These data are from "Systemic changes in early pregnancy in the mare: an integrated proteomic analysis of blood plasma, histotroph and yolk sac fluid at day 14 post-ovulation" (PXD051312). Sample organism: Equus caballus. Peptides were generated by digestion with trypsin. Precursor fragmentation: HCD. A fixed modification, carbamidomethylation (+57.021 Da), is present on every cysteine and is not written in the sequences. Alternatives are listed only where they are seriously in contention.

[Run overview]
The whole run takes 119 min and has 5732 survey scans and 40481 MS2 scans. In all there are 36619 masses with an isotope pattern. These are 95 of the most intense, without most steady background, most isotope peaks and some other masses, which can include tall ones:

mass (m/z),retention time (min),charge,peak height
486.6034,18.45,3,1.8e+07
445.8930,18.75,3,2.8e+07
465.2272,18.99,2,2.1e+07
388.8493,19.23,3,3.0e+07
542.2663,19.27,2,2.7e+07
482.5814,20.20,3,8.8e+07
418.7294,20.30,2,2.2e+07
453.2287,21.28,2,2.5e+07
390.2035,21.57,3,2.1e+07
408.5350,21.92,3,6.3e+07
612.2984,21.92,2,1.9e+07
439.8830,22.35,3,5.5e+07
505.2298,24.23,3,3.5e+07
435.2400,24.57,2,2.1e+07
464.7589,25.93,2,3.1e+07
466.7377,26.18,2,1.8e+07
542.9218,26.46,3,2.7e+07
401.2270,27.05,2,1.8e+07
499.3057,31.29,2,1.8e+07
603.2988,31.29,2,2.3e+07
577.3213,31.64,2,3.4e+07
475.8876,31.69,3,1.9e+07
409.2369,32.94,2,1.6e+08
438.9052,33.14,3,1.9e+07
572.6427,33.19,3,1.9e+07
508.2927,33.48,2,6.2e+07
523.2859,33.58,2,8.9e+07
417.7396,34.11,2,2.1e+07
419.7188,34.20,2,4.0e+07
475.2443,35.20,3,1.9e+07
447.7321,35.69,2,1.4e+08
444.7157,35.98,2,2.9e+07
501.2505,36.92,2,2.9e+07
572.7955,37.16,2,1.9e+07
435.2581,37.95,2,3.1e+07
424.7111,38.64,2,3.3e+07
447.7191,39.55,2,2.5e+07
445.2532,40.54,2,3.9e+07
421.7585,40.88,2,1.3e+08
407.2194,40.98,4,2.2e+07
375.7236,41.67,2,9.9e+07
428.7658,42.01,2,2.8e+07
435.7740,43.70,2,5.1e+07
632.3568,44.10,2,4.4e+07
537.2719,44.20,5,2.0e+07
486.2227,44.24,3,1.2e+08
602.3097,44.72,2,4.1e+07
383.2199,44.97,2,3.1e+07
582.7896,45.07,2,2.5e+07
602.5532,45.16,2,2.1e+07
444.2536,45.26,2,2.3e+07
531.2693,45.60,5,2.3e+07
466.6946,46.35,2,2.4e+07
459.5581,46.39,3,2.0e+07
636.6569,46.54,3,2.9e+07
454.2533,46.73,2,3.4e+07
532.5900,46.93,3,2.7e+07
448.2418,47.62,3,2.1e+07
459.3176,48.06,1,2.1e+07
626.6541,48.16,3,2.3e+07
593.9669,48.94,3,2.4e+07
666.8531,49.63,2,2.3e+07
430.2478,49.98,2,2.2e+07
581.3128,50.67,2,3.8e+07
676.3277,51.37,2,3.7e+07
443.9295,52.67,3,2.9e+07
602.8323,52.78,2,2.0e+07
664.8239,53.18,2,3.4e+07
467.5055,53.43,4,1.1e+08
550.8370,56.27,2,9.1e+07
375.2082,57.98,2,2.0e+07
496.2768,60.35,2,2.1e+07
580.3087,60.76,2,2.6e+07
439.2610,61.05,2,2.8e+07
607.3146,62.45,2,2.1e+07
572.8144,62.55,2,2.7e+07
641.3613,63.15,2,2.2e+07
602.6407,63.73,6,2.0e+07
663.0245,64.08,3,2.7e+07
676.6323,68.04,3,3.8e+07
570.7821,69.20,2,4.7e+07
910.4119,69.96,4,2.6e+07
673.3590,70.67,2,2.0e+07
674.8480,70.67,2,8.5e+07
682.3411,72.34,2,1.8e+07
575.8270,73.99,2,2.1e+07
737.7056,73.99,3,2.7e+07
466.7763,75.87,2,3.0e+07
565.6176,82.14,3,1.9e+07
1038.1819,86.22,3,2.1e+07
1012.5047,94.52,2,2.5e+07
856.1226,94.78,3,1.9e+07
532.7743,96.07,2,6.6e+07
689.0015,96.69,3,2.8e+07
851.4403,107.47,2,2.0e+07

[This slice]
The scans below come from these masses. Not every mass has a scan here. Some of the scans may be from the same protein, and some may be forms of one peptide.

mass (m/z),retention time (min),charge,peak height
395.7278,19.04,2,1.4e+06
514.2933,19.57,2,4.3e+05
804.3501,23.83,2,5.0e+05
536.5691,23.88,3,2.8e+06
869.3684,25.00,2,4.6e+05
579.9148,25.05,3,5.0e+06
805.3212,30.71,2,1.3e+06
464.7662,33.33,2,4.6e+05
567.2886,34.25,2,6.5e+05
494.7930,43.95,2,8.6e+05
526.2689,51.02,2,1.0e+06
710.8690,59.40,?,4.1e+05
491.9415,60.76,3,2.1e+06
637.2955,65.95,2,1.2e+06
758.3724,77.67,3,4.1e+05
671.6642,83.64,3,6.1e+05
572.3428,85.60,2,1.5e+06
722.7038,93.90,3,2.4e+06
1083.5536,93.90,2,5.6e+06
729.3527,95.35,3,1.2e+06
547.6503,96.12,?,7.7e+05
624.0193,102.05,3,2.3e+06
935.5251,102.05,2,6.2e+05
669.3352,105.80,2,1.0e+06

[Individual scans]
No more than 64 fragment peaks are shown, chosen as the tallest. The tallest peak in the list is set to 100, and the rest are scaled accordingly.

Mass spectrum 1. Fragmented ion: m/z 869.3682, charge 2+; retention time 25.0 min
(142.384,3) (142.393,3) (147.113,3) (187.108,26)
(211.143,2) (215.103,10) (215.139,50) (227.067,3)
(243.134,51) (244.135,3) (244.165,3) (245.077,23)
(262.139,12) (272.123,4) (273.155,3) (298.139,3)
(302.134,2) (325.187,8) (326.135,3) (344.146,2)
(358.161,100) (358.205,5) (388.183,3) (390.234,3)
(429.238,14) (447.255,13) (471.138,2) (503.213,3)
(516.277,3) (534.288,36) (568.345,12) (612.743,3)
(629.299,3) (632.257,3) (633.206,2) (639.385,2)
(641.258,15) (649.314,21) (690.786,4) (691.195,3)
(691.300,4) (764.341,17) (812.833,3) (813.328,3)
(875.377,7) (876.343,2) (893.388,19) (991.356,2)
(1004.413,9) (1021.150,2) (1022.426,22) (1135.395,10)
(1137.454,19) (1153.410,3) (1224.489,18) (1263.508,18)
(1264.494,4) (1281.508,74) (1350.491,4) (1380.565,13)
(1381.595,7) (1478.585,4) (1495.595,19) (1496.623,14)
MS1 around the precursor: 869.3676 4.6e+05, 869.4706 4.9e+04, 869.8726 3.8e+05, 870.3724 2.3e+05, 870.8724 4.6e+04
Annotation: b3 at 358.161; y12 at 1281.508; b2 at 243.134; a2 at 215.139; y5 at 534.288; internal DV-CO at 187.108; internal ED at 245.077; y9 at 1022.426; y6 at 649.314; y10 at 1137.454; y14 at 1495.595; y8 at 893.388; y11 at 1224.489; y12-H2O at 1263.508; y7 at 764.341; y12^2+ at 641.258; y4 at 447.255; y13 at 1380.565; y2 at 262.139; internal DV at 215.103; y9-H2O at 1004.413; y8-H2O at 875.377; y14-NH3 at 1478.585; y13^2+ at 690.786; internal DVG at 272.123; internal DSGK at 388.183; y3 at 390.234; y1 at 147.113; y12-H2O^2+ at 632.257; y5-H2O at 516.277; internal EDV-H2O at 326.135; y11^2+ at 612.743; y15^2+ isotope at 813.328; internal ED-H2O at 227.067; b2 isotope at 244.135; internal SGK at 273.155; y15^2+ at 812.833; internal EDV at 344.146
First choice: IEDVGSDEEDDSGKDK, 99%

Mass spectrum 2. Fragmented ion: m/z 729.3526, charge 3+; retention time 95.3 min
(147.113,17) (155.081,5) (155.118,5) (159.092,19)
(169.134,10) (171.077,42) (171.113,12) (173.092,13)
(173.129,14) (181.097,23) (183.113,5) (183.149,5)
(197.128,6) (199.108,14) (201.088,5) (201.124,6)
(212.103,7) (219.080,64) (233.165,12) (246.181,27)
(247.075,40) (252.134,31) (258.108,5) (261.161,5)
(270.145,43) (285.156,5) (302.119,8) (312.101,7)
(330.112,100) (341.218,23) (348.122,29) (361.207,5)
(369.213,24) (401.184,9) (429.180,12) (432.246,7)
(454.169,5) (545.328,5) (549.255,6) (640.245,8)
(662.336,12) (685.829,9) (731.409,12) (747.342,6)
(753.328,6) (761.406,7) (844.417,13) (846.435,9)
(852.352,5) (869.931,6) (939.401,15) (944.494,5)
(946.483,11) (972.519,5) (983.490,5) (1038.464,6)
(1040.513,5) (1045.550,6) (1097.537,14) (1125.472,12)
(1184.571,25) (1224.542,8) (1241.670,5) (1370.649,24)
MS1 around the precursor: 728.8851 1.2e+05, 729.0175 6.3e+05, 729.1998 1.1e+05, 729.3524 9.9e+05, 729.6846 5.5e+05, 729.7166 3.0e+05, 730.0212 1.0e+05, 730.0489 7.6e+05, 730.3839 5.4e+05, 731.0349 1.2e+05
Annotation: b3-H2O at 330.112; a2 at 219.080; internal PTA at 270.145; b2 at 247.075; internal PTA-H2O at 252.134; b3 at 348.122; y2 at 246.181; y11 at 1184.571; internal VPTA at 369.213; y12 at 1370.649; internal PT-H2O at 181.097; imm(W) at 159.092; y1 at 147.113; y10 at 1097.537; internal TV-CO at 173.129; internal PT at 199.108; internal TA at 173.092; internal AV at 171.113; b4-H2O at 429.180; y6 at 731.409; internal VP-CO at 169.134; y12^2+ at 685.829; y7 at 846.435; y4 at 432.246; internal VP at 197.128; y16^2+ at 869.931; internal TV at 201.124; internal TV-H2O at 183.113; y5 at 545.328; internal TA-H2O at 155.081; y8 at 983.490; y3 at 361.207; y9 at 1040.513
First choice: DMTVPTAVWSGGHDWLADVK with an M+1 precursor, 99%

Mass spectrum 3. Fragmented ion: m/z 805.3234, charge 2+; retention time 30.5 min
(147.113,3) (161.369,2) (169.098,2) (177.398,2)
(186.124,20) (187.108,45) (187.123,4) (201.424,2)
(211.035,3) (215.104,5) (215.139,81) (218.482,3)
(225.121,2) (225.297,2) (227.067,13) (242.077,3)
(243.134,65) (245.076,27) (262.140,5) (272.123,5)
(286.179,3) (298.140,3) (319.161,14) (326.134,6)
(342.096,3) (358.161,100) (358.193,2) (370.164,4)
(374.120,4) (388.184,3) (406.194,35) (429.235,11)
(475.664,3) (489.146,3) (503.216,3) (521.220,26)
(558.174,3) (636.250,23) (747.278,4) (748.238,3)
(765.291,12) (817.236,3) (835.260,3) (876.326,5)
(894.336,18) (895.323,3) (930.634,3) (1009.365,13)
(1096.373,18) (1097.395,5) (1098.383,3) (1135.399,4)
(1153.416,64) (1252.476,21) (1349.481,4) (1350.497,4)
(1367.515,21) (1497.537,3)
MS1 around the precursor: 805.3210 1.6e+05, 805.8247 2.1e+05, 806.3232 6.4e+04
Against scan 1, the neutral mass is about 128.09 Da lighter. The peaks in common include that scan's b2 and b3. Moved by the same mass: scan 1's y3 to 262.140 (y2 here), y4 to 319.161 (y3 here), y5 to 406.194 (y4 here), y6 to 521.220 (y5 here), y7 to 636.250 (y6 here).
Annotation: b3 at 358.161; a2 at 215.139; b2 at 243.134; y11 at 1153.416; internal DV-CO at 187.108; y4 at 406.194; internal ED at 245.076; y5 at 521.220; y6 at 636.250; y13 at 1367.515; y12 at 1252.476; internal GK at 186.124; y8 at 894.336; y3 at 319.161; y9 at 1009.365; internal ED-H2O at 227.067; y7 at 765.291; y2 at 262.140; y8-H2O at 876.326; internal DV at 215.104; internal DVG at 272.123; y7-H2O at 747.278; y13-NH3 at 1350.497; internal DEE at 374.120; y11-H2O at 1135.399; y13-H2O at 1349.481; internal DEED at 489.146; y4-H2O at 388.184; y5-H2O at 503.216; b2-H2O at 225.121
First choice: IEDVGSDEEDDSGKD, 99%

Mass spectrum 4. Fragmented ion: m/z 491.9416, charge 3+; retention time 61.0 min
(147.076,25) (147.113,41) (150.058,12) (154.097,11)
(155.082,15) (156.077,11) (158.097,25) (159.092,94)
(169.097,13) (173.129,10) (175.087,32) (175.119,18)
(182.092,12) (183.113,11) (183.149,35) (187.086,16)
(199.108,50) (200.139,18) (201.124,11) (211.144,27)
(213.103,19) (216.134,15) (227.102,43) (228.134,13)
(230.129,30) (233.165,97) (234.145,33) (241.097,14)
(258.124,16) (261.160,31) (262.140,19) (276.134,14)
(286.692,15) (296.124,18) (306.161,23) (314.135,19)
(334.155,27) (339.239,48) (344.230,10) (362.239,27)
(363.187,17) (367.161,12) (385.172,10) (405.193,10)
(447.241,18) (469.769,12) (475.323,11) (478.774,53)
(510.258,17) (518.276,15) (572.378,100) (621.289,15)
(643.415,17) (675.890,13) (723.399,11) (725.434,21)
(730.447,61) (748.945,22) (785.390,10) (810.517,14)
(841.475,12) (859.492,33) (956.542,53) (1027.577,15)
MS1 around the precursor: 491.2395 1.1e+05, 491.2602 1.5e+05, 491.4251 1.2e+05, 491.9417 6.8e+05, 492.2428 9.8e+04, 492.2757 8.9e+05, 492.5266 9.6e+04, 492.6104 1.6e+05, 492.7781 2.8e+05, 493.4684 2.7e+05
Annotation: y5 at 572.378; a2 at 233.165; imm(W) at 159.092; y7 at 730.447; y9^2+ at 478.774; y9 at 956.542; internal PE-CO at 199.108; internal PLK at 339.239; internal PE at 227.102; y1 at 147.113; internal PL-CO at 183.149; y8 at 859.492; y2 at 234.145; b2 at 261.160; internal WA-CO at 230.129; internal PL at 211.144; y3 at 362.239; internal FW at 334.155; internal FW-CO at 306.161; internal PES at 314.135; internal PES-H2O at 296.124; b3 at 447.241; y6 at 643.415; internal WA at 258.124; b4 at 518.276; y2-H2O at 216.134; y10 at 1027.577; y5^2+ at 286.692; internal AP at 169.097; y8-H2O at 841.475; y9-H2O^2+ at 469.769; y4 at 475.323; y3-H2O at 344.230; internal APES at 385.172; internal FWA at 405.193
First choice: IFWAPESAPLKSK, 99%

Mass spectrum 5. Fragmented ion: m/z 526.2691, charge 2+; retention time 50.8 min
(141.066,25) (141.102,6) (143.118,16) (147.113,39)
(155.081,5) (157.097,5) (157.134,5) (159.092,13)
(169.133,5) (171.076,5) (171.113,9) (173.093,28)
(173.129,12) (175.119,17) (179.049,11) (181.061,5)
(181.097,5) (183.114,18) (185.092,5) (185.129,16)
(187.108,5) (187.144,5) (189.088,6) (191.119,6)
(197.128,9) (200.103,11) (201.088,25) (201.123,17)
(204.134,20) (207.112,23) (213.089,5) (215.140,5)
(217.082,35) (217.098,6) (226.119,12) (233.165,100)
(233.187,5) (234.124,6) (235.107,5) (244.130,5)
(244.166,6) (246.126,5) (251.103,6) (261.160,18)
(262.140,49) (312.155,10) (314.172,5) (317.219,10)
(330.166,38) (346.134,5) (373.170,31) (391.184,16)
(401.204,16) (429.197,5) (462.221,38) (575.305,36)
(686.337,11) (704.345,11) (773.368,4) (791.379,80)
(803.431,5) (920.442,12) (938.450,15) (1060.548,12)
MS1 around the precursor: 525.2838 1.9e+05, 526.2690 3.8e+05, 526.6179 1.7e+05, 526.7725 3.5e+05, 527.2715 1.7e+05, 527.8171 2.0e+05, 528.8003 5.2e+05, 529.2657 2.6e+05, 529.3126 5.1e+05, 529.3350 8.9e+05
Annotation: a2 at 233.165; y7 at 791.379; y2 at 262.140; y1 at 147.113; y4 at 462.221; internal SEL at 330.166; y5 at 575.305; internal SE at 217.082; y3-H2O at 373.170; internal AE-CO at 173.093; internal AE at 201.088; internal FS-CO at 207.112; b2 at 261.160; y3 at 391.184; internal LA at 185.129; internal SELA at 401.204; y8 at 938.450; y8-H2O at 920.442; y6 at 704.345; y6-H2O at 686.337; internal SEL-H2O at 312.155; internal FS-H2O at 217.098; internal SE-CO at 189.088; internal LA-CO at 157.134; internal FS at 235.107; y2-H2O at 244.130; internal ELA at 314.172; internal LAED at 429.197; y7-H2O at 773.368
First choice: LFSELAEDK, 99%

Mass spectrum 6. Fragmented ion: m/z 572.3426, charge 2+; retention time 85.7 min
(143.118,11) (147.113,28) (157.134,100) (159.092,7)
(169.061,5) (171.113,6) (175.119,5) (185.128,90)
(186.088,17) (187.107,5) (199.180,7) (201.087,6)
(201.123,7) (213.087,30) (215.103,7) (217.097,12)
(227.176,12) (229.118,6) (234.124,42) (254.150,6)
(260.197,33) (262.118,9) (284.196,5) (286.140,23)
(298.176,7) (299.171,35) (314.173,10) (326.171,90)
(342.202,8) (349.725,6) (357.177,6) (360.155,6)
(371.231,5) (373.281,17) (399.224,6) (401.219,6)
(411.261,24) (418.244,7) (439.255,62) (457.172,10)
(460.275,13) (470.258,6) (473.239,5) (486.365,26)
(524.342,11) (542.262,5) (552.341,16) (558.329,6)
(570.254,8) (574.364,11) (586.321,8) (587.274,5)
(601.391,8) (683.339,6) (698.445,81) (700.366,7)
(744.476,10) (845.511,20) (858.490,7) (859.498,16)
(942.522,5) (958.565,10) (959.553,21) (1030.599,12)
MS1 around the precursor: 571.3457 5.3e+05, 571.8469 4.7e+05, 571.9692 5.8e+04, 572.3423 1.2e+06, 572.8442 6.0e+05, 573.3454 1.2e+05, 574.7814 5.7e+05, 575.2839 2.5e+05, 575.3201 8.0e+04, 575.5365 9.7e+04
Annotation: a2 at 157.134; b2 at 185.128; internal PDL at 326.171; y6 at 698.445; internal PDLL at 439.255; internal NF-CO at 234.124; b3 at 299.171; y2 at 260.197; internal PD at 213.087; y1 at 147.113; y4 at 486.365; y8 at 959.553; y7 at 845.511; internal AN at 186.088; y3 at 373.281; internal PDLLI at 552.341; internal LL at 227.176; y9 at 1030.599; internal NF at 262.118; y5 at 601.391; internal DLL at 342.202; internal DL-CO at 201.123; internal LL-CO at 199.180; y6^2+ at 349.725; internal FPD at 360.155; internal DL at 229.118; internal FPDL at 473.239; y8-NH3 at 942.522
First choice: LANFPDLLIK, 99%

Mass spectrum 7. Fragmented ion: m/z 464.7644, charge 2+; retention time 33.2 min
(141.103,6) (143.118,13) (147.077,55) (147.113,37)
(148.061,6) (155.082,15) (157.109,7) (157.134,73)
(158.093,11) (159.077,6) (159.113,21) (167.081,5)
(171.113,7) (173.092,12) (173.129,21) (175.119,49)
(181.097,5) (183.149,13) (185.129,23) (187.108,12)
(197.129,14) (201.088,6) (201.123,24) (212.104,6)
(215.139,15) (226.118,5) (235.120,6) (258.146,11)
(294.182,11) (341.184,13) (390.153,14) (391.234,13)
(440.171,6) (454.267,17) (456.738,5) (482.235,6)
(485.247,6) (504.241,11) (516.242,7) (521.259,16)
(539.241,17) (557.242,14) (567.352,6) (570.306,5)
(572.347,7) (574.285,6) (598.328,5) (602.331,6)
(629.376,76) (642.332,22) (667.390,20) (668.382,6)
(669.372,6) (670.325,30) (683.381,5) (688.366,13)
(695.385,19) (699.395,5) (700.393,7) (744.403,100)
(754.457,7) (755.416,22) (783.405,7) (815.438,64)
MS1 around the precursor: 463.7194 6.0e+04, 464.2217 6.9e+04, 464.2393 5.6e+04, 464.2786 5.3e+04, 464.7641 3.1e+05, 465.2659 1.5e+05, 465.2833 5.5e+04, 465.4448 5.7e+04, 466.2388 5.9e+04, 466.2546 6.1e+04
Annotation: y7 at 744.403; y6 at 629.376; a2 at 157.134; y8 at 815.438; y1 at 147.077; b2 at 185.129; y5 at 572.347; b6 at 570.306; b7 at 683.381
First choice: LADGGRLVQ, 99%

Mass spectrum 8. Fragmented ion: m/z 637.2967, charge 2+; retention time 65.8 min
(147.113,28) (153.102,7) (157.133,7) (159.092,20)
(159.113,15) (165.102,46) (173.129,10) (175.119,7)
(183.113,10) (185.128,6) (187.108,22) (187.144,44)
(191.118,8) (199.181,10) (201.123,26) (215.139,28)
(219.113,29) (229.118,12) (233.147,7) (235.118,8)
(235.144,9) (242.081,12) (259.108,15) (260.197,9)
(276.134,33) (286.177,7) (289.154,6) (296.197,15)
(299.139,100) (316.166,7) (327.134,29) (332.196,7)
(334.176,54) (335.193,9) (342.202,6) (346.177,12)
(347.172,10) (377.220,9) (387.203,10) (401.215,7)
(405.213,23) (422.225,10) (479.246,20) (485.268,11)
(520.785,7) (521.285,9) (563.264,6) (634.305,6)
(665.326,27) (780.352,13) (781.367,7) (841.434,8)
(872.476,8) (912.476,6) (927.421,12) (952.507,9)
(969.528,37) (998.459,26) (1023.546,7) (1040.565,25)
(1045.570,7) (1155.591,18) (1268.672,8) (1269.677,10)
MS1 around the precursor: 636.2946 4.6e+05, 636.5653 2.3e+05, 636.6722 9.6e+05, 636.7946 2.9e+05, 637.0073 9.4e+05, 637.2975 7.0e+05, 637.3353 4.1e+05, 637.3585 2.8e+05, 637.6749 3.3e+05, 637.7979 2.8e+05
Annotation: b2 at 276.134; y1 at 147.113; y6 at 665.326; y9 at 998.459; y5 at 479.246; imm(W) at 159.092; b2-NH3 at 259.108; y7 at 780.352; y8 at 927.421; b3 at 347.172; y4 at 422.225; y3 at 335.193
First choice: FQAFDWGSSTK, 99%
Apparently also in the isolation window: YYVTIIDAPGHRDFIK/3 at m/z 636.67, with y2 at 260.197; b2 at 327.134; y7 at 872.476; y8 at 969.528; y9 at 1040.565; y10 at 1155.591; y11 at 1268.672

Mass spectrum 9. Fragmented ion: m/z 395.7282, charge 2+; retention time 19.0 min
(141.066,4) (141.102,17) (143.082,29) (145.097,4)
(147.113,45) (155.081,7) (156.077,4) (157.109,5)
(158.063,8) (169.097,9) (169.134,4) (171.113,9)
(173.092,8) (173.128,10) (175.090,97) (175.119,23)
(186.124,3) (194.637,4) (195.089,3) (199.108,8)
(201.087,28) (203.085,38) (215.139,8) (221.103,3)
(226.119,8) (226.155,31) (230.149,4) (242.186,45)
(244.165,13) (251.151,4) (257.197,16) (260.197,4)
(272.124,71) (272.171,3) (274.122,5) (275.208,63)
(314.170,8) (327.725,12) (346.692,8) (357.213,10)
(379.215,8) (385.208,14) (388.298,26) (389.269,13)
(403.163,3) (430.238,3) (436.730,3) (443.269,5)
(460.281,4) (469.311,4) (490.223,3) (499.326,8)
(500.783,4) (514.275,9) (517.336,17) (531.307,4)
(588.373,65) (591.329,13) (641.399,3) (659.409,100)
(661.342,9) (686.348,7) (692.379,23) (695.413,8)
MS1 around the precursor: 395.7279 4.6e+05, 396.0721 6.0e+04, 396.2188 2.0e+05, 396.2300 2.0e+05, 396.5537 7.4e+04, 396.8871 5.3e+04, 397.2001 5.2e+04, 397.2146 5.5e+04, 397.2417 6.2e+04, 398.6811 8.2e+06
Annotation: y6 at 659.409; a2 at 175.090; internal AAE at 272.124; y5 at 588.373; y2 at 275.208; internal IK at 242.186; y1 at 147.113; b2 at 203.085; internal AA at 143.082; internal AE at 201.087; y4 at 517.336; y2-H2O at 257.197; internal AAEI at 385.208; internal AE-CO at 173.092; internal AEI at 314.170; y4-H2O at 499.326; b3 at 274.122; b4 at 403.163; y6-H2O at 641.399
First choice: MAAEIKK, 99%

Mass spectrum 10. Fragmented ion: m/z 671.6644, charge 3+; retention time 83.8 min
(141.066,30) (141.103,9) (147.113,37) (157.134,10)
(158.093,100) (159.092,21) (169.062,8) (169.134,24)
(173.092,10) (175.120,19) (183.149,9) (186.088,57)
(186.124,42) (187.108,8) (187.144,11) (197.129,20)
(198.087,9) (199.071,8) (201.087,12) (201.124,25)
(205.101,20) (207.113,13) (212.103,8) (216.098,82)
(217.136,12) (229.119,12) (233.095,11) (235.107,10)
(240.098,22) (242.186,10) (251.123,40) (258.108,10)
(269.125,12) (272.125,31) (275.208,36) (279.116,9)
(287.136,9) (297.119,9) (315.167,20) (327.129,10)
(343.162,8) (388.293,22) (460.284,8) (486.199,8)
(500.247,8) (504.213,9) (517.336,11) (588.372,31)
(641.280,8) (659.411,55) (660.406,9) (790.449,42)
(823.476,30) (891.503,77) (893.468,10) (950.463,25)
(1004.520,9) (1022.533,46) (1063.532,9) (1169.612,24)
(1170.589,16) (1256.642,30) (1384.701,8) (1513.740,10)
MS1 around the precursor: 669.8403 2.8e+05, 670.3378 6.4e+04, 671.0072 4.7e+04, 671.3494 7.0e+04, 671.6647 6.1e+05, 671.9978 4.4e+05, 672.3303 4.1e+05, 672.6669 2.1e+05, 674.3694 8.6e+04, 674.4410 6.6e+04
Compared with scan 9, this peptide measures about 1222.53 Da heavier. The peaks in common include scan 9's y1, y2, y4, y5 and y6.
Annotation: a2 at 158.093; internal TN at 216.098; y8 at 891.503; b2 at 186.088; y6 at 659.411; y9 at 1022.533; y7 at 790.449; internal FM-CO at 251.123; y1 at 147.113; y2 at 275.208; internal AAE at 272.125; y5 at 588.372; y11 at 1256.642; internal VE-CO at 201.124; y10 at 1169.612; internal EQ-H2O at 240.098; y3 at 388.293; internal TNV at 315.167; internal MT-CO at 205.101; internal SF-CO at 207.113; internal VE at 229.119; internal AE at 201.087; b3-H2O at 269.125; y4 at 517.336; internal MT at 233.095; y13 at 1513.740; internal IK at 242.186; internal AT at 173.092; internal SF at 235.107; internal EQ at 258.108; y9-H2O at 1004.520; internal TN-H2O at 198.087; internal FM at 279.116; b3 at 287.136; y12 at 1384.701; b5 at 500.247; b2-NH3 at 169.062; internal NVE at 343.162
First choice: NATNVEQSFMTMAAEIKK, 99%

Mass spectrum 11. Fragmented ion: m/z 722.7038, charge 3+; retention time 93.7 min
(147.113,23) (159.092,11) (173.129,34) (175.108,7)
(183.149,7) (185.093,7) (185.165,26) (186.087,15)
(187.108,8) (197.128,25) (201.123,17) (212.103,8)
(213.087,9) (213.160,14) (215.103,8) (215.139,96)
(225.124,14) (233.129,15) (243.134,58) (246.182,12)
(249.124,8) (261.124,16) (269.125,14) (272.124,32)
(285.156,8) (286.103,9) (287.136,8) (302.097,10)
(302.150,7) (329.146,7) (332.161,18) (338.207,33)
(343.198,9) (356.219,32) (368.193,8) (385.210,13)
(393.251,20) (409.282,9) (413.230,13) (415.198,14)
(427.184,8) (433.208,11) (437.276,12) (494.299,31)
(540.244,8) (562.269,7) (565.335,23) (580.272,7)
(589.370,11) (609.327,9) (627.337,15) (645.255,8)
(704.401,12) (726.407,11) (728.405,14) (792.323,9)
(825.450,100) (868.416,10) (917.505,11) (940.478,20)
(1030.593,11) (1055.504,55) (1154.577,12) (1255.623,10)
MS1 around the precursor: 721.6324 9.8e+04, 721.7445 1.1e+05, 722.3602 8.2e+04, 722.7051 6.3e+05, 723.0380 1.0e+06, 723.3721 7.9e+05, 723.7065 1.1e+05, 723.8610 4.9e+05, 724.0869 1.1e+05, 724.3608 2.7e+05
Annotation: y7 at 825.450; a2 at 215.139; b2 at 243.134; y9 at 1055.504; internal TV-CO at 173.129; b3-H2O at 338.207; internal VGD at 272.124; b3 at 356.219; y4 at 494.299; internal LV-CO at 185.165; y3^2+ at 197.128; y5 at 565.335; y1 at 147.113; y3 at 393.251; y8 at 940.478; internal PYA at 332.161; internal TV at 201.123; internal PY at 261.124; internal PY-CO at 233.129; b6 at 627.337; internal GQ at 186.087; internal LV at 213.160; internal GQT-H2O at 269.125; b2-H2O at 225.124; y6 at 728.405; internal LVGD at 385.210; y7^2+ at 413.230; b4-H2O at 437.276; y10 at 1154.577; y2 at 246.182; b7 at 726.407; internal PYAT at 433.208; y11 at 1255.623; internal DP at 213.087; b6-H2O at 609.327; internal DV at 215.103; internal GQT at 287.136; internal TF at 249.124; internal DV-CO at 187.108; internal VGQ at 285.156; internal VDDP at 427.184; internal GDVG at 329.146; internal DP-CO at 185.093
First choice: EILVGDVGQTVDDPYATFVK, 99%

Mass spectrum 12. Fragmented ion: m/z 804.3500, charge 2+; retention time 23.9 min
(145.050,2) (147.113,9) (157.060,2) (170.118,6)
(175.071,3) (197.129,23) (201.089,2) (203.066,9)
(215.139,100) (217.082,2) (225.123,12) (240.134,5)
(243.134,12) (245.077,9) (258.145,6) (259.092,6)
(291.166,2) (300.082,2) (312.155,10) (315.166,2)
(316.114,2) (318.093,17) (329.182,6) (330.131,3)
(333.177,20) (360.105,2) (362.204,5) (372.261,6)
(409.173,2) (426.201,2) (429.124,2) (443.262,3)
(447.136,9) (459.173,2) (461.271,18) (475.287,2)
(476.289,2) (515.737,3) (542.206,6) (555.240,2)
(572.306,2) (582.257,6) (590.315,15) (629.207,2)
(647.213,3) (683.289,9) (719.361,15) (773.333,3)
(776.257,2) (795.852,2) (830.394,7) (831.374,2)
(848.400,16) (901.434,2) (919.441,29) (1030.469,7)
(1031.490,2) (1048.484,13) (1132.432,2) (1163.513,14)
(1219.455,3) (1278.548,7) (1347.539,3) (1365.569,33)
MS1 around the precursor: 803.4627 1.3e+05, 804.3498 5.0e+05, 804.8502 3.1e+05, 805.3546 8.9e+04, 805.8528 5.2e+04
Annotation: a2 at 215.139; y12 at 1365.569; y8 at 919.441; y3 at 333.177; y4 at 461.271; internal SDD at 318.093; y7 at 848.400; y5 at 590.315; y6 at 719.361; y10 at 1163.513; y9 at 1048.484; b2 at 243.134; b2-H2O at 225.123; b3-H2O at 312.155; internal SD at 203.066; y12^2+ at 683.289; internal DE at 245.077; y1 at 147.113; internal SDDE at 447.136; y11 at 1278.548; y9-H2O at 1030.469; y7-H2O at 830.394; internal EE at 259.092; y10^2+ at 582.257; b5-H2O at 542.206; y2-H2O at 258.145; y4-H2O at 443.262; internal EAE at 330.131; y12-H2O at 1347.539; internal SD-CO at 175.071; y9-H2O^2+ at 515.737; internal DEA at 316.114; y8-H2O at 901.434; internal SDD-H2O at 300.082; y7-NH3 at 831.374; internal EAEE at 459.173; y5-H2O at 572.306; y3-H2O at 315.166; internal DE-CO at 217.082; internal EA at 201.089; internal DDE at 360.105
First choice: EISDDEAEEEKGEK, 99%

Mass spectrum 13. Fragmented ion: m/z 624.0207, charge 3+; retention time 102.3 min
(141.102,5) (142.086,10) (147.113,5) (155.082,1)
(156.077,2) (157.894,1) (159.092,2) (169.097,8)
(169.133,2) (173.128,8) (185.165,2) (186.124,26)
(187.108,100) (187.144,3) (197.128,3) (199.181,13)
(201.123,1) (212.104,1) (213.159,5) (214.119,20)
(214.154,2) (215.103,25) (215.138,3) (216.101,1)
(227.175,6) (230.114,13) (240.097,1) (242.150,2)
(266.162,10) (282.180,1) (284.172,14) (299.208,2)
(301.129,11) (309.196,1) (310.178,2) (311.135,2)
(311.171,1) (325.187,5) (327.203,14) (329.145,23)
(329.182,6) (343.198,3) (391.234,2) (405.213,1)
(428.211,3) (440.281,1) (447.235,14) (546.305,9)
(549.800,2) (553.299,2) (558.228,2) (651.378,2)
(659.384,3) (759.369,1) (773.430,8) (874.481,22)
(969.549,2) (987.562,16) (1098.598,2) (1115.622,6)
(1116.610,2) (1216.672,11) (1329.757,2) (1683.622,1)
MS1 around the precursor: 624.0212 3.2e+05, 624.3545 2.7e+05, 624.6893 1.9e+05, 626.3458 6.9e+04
Annotation: a2 at 187.108; internal VN-CO at 186.124; b2 at 215.103; b3 at 329.145; y7 at 874.481; internal VN at 214.119; y8 at 987.562; y3 at 447.235; y2 at 284.172; internal NVL at 327.203; internal TQ at 230.114; internal LL-CO at 199.181; y10 at 1216.672; internal YH at 301.129; y2-H2O at 266.162; y4 at 546.305; y6 at 773.430; internal LL at 227.175; y9 at 1115.622; internal ITN at 329.182; internal VL at 213.159; internal LTQ-H2O at 325.187; y1 at 147.113; internal LTQ at 343.198; internal LT-CO at 187.144; internal LT at 215.138; y5 at 659.384; internal LT-H2O at 197.128; b4 at 428.211; internal VL-CO at 185.165; b3-H2O at 311.135; y9-NH3 at 1098.598; y8-H2O at 969.549; internal QI-CO at 214.154; internal QI at 242.150; y11 at 1329.757; y9-NH3^2+ at 549.800; internal ITN-H2O at 311.171; internal TQ-H2O at 212.104
First choice: DVNVLLTQITNLVYHK, 99%

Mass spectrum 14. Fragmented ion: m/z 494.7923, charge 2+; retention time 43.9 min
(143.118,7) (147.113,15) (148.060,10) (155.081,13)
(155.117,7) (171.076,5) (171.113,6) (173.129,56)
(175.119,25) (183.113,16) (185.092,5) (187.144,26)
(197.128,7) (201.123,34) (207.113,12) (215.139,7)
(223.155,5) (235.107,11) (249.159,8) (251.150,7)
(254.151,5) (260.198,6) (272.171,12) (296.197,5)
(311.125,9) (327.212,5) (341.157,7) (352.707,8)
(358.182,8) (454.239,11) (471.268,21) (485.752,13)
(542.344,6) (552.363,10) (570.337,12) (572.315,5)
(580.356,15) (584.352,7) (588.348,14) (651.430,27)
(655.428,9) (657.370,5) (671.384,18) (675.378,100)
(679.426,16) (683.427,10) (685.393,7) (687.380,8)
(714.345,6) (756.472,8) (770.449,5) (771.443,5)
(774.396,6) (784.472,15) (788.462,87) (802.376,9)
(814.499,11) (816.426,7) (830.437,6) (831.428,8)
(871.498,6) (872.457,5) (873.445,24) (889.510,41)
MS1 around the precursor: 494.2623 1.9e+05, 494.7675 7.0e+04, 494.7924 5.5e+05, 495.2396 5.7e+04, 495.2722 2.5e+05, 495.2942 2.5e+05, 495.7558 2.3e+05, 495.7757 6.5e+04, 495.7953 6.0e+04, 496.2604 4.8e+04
Annotation: y6 at 675.378; y7 at 788.462; a2 at 173.129; y8 at 889.510; b2 at 201.123; internal TI-CO at 187.144; internal ISNR at 471.268; b6 at 671.384; b2-H2O at 183.113; b7 at 784.472; y5 at 588.348; y5-H2O at 570.337; internal SNR at 358.182; a7 at 756.472; internal TI at 215.139; internal TI-H2O at 197.128; y8-H2O at 871.498; y7-NH3 at 771.443; y6-H2O at 657.370; y7-H2O at 770.449; b3-H2O at 296.197
First choice: VTISNRLVS, 99%

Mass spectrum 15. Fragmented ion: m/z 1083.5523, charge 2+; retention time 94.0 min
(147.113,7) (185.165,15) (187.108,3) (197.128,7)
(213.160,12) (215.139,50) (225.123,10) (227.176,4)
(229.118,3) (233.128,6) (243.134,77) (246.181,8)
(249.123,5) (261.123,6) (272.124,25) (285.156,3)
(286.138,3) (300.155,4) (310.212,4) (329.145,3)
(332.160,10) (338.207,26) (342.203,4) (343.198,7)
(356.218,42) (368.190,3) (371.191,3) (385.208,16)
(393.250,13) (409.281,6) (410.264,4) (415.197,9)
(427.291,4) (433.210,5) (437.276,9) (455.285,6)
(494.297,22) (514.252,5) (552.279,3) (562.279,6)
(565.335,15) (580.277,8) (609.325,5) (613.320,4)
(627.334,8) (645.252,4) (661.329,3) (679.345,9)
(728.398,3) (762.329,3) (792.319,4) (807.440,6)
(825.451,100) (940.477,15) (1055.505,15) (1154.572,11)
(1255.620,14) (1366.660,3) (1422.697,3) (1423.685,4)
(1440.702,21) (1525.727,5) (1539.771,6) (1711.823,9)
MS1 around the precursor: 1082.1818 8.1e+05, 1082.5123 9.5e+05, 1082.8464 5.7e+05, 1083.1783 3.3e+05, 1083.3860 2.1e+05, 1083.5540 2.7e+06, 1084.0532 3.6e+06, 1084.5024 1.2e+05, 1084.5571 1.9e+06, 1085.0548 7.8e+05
The same neutral mass as scan 11, in a different charge state and at about the same time. Shared peaks include scan 11's y4, y5, y6, y7, y8, y9, y10 and y11.
Annotation: y7 at 825.451; b2 at 243.134; a2 at 215.139; b3 at 356.218; b3-H2O at 338.207; internal VGD at 272.124; y4 at 494.297; y13 at 1440.702; internal LVGD at 385.208; y8 at 940.477; y9 at 1055.505; y5 at 565.335; internal LV-CO at 185.165; y11 at 1255.620; y3 at 393.250; internal LV at 213.160; y10 at 1154.572; internal PYA at 332.160; b2-H2O at 225.123; y16 at 1711.823; b4-H2O at 437.276; internal PYATFV at 679.345; y2 at 246.181; internal PYATF at 580.277; b6 at 627.334; y1 at 147.113; b4 at 455.285; internal PY at 261.123; internal PY-CO at 233.128; y7-H2O at 807.440; y14 at 1539.771; internal PYAT at 433.210; b6-H2O at 609.325; internal TF at 249.123; internal IL at 227.176; a4 at 427.291; y13-NH3 at 1423.685; internal VGDV at 371.191; internal GDVG at 329.145; y6 at 728.398; y12-NH3 at 1366.660; internal VGQ at 285.156; y13-H2O at 1422.697
First choice: EILVGDVGQTVDDPYATFVK, 99%

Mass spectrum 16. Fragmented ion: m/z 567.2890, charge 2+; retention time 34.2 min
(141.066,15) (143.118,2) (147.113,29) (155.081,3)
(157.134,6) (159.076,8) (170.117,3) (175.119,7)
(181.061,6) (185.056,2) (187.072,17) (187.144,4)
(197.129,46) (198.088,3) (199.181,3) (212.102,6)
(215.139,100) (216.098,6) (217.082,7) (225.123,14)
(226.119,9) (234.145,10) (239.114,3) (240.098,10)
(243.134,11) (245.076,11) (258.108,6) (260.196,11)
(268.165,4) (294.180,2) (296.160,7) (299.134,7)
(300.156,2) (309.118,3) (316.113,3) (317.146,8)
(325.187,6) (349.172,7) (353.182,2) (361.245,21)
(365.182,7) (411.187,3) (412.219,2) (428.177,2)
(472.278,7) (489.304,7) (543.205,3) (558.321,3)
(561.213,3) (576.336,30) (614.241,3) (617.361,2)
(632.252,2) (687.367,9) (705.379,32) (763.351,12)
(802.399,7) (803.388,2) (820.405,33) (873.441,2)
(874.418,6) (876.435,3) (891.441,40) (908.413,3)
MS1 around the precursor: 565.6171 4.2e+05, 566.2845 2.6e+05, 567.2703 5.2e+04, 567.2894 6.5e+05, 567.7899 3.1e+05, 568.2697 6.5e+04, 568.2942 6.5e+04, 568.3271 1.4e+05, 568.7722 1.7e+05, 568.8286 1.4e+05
Annotation: a2 at 215.139; y8 at 891.441; y7 at 820.405; y6 at 705.379; y5 at 576.336; y1 at 147.113; y3 at 361.245; internal AD at 187.072; b2-H2O at 225.123; internal DE at 245.076; b2 at 243.134; y2 at 260.196; y6-H2O at 687.367; internal SQT at 317.146; internal AD-CO at 159.076; y4 at 489.304; b3-H2O at 296.160; y7-H2O at 802.399; internal ES at 217.082; y4-NH3 at 472.278; internal SQT-H2O at 299.134; internal SQ at 216.098; y8-NH3 at 874.418; internal SQ-H2O at 198.088; internal ADE at 316.113; y5-H2O at 558.321; b4-H2O at 411.187; internal LAD at 300.156
First choice: ELADESQTLK, 99%

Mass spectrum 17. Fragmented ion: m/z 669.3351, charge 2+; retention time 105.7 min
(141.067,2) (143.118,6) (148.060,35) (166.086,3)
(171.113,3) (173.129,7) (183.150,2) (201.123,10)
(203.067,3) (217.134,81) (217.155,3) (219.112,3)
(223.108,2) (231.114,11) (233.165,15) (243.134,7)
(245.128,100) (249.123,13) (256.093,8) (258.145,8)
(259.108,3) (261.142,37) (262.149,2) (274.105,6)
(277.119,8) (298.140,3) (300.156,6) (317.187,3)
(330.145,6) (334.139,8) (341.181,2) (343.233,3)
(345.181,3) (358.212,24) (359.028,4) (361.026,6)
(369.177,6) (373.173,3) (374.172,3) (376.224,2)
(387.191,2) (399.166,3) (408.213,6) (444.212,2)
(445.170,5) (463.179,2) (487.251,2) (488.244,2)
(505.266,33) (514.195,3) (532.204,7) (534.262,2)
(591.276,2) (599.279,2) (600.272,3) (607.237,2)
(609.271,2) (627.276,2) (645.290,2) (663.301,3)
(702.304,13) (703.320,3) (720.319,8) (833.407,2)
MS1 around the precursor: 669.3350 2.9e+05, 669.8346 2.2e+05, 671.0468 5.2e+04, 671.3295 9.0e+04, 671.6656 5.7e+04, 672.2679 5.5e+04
Annotation: y2 at 261.142; y1 at 148.060; y4 at 505.266; internal IPF at 358.212; a2 at 249.123; b7-H2O at 702.304; b7 at 720.319; internal FAD at 334.139; internal ADS-H2O at 256.093; internal SLG at 258.145; b2 at 277.119; b5-H2O at 532.204; y2-H2O at 243.134; b3-H2O at 330.145; internal ADS at 274.105; y3 at 408.213; b4-H2O at 445.170; b2-H2O at 259.108; internal DSLG at 373.173; b6 at 663.301; internal ADSL at 387.191; y4-H2O at 487.251; b6-H2O at 645.290; b8 at 833.407; b4 at 463.179
First choice: EFADSLGIPFLE, 99%

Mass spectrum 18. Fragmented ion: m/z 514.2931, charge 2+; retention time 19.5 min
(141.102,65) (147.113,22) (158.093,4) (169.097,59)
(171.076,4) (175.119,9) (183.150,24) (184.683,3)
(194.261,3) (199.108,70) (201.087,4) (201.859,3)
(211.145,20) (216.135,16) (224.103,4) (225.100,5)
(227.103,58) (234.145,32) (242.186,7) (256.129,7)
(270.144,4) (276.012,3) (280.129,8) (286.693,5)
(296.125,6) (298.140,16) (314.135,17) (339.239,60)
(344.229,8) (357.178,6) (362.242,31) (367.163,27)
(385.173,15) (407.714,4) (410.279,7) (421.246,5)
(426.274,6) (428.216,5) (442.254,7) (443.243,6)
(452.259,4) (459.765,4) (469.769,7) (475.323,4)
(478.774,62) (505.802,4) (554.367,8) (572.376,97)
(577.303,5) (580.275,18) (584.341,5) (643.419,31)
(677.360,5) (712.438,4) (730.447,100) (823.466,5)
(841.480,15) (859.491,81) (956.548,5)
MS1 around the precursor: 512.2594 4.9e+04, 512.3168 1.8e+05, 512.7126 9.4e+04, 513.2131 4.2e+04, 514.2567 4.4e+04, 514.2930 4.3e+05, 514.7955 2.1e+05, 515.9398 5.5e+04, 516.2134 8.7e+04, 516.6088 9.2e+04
Against scan 4, this peptide measures about 446.23 Da lighter. Shared peaks include scan 4's y4, y5, y5^2+, y6, y7, y8, y9 and y9^2+.
Annotation: y7 at 730.447; y5 at 572.376; y8 at 859.491; internal PE-CO at 199.108; a2 at 141.102; y9^2+ at 478.774; internal PLK at 339.239; b2 at 169.097; internal PE at 227.103; y2 at 234.145; y3 at 362.242; y6 at 643.419; b4-H2O at 367.163; internal PL-CO at 183.150; y1 at 147.113; internal PL at 211.145; internal PES at 314.135; y2-H2O at 216.135; b3 at 298.140; y8-H2O at 841.480; b4 at 385.173; b3-H2O at 280.129; y3-H2O at 344.229; y5-H2O at 554.367; internal SAP at 256.129; internal APLK at 410.279; y9-H2O^2+ at 469.769; internal LK at 242.186; internal PLKS at 426.274; internal PES-H2O at 296.125; a4 at 357.178; y9 at 956.548; y5^2+ at 286.693; y8-H2O^2+ at 421.246; y7-H2O at 712.438; y4 at 475.323; a3 at 270.144
First choice: APESAPLKSK, 99%

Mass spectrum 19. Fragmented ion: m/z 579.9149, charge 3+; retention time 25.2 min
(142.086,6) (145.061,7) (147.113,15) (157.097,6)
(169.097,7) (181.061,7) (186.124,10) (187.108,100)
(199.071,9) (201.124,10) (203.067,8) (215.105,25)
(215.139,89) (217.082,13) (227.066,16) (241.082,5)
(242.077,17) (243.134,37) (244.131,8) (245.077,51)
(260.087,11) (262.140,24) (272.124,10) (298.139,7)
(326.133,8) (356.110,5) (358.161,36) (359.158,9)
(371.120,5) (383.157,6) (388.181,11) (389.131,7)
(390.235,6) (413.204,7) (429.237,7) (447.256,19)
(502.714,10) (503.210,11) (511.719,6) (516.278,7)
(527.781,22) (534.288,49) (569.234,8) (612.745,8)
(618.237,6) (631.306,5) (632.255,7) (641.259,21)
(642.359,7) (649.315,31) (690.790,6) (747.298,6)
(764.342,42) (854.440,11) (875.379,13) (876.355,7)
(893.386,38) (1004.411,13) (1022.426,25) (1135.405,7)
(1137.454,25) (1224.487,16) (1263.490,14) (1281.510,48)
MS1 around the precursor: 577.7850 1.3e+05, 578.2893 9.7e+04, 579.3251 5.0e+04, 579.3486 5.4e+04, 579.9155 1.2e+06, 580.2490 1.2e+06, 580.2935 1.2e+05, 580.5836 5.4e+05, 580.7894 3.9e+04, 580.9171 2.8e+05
The same neutral mass as scan 1, at another charge and at about the same time. Shared peaks include scan 1's y8, y9, y10, y11, y11^2+, y12, y12^2+ and y13^2+.
Annotation: y3-NH3^2+ at 187.108; a2 at 215.139; internal ED at 245.077; y5 at 534.288; y12 at 1281.510; y7 at 764.342; y8 at 893.386; b2 at 243.134; b3 at 358.161; y6 at 649.315; y10 at 1137.454; y9 at 1022.426; internal DV at 215.105; y2 at 262.140; y12^2+ at 641.259; y4 at 447.256; internal GSD-H2O at 242.077; internal ED-H2O at 227.066; y11 at 1224.487; y1 at 147.113; y12-H2O at 1263.490; y9-H2O at 1004.411; internal ED-CO at 217.082; y8-H2O at 875.379; y9-H2O^2+ isotope at 503.210; internal GSD at 260.087; internal DSGK at 388.181; y9-H2O^2+ at 502.714; internal DVG at 272.124; internal GK at 186.124; internal DVGS at 359.158; y10^2+ at 569.234; internal SD at 203.067; y11^2+ at 612.745; y2-H2O at 244.131; y12-H2O^2+ at 632.255; y8-NH3 at 876.355; internal GS at 145.061; y5-H2O at 516.278; internal GSDE at 389.131; y3 at 390.235; internal VG at 157.097; y9^2+ at 511.719; y13^2+ at 690.790; y6-H2O at 631.306
First choice: IEDVGSDEEDDSGKDK, 99%

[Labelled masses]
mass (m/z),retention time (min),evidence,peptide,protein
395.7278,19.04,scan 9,MAAEIKK,RAB1A
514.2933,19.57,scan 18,APESAPLKSK,CFL1
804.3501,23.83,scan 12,EISDDEAEEEKGEK,HSP90AB1
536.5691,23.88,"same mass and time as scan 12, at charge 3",EISDDEAEEEKGEK,HSP90AB1
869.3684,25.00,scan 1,IEDVGSDEEDDSGKDK,HSP90AB1
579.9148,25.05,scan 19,IEDVGSDEEDDSGKDK,HSP90AB1
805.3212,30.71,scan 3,IEDVGSDEEDDSGKD,HSP90AB1
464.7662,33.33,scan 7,LADGGRLVQ,NSFL1C
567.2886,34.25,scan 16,ELADESQTLK,NSFL1C
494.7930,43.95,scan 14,VTISNRLVS,HSP90AB1
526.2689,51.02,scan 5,LFSELAEDK,HSP90AB1
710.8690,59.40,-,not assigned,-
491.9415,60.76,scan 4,IFWAPESAPLKSK,CFL1
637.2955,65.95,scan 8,FQAFDWGSSTK,LIPA
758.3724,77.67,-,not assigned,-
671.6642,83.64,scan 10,NATNVEQSFMTMAAEIKK,RAB1A
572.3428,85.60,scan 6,LANFPDLLIK,LIPA
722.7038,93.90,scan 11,EILVGDVGQTVDDPYATFVK,CFL1
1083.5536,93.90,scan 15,EILVGDVGQTVDDPYATFVK,CFL1
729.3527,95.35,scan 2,DMTVPTAVWSGGHDWLADVK with an M+1 precursor,LIPA
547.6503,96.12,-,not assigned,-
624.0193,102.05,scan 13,DVNVLLTQITNLVYHK,LIPA
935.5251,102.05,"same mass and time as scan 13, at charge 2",DVNVLLTQITNLVYHK,LIPA
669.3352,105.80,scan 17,EFADSLGIPFLE,RAB1A

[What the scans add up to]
- Scans 1, 3, 5, 12, 14 and 19: 5 peptides of Heat shock protein HSP 90-beta (HSP90AB1, Q9GKX8). These scans cover residues 224-237, 250-265, 415-423 and 578-586 of its 724 residues.
- Scans 2, 6, 8 and 13: 4 peptides of Gastric triacylglycerol lipase (LIPA, A0A9L0TRN5). These scans cover residues 266-275, 355-365 and 382-417 of its 461 residues.
- Scans 4, 11, 15 and 18: 3 peptides of Cofilin 1 (CFL1, F7DXG8). These scans cover residues 84-103 and 132-144 of its 196 residues.
- Scans 7 and 16: 2 peptides of NSFL1 cofactor p47 (NSFL1C, A0A9L0QYP9). These scans cover residues 281-289 and 326-335 of its 349 residues.
- Scans 9, 10 and 17: 3 peptides of small monomeric GTPase (RAB1A, A0A3Q2KRL5). These scans cover residues 149-160 and 165-182 of its 213 residues.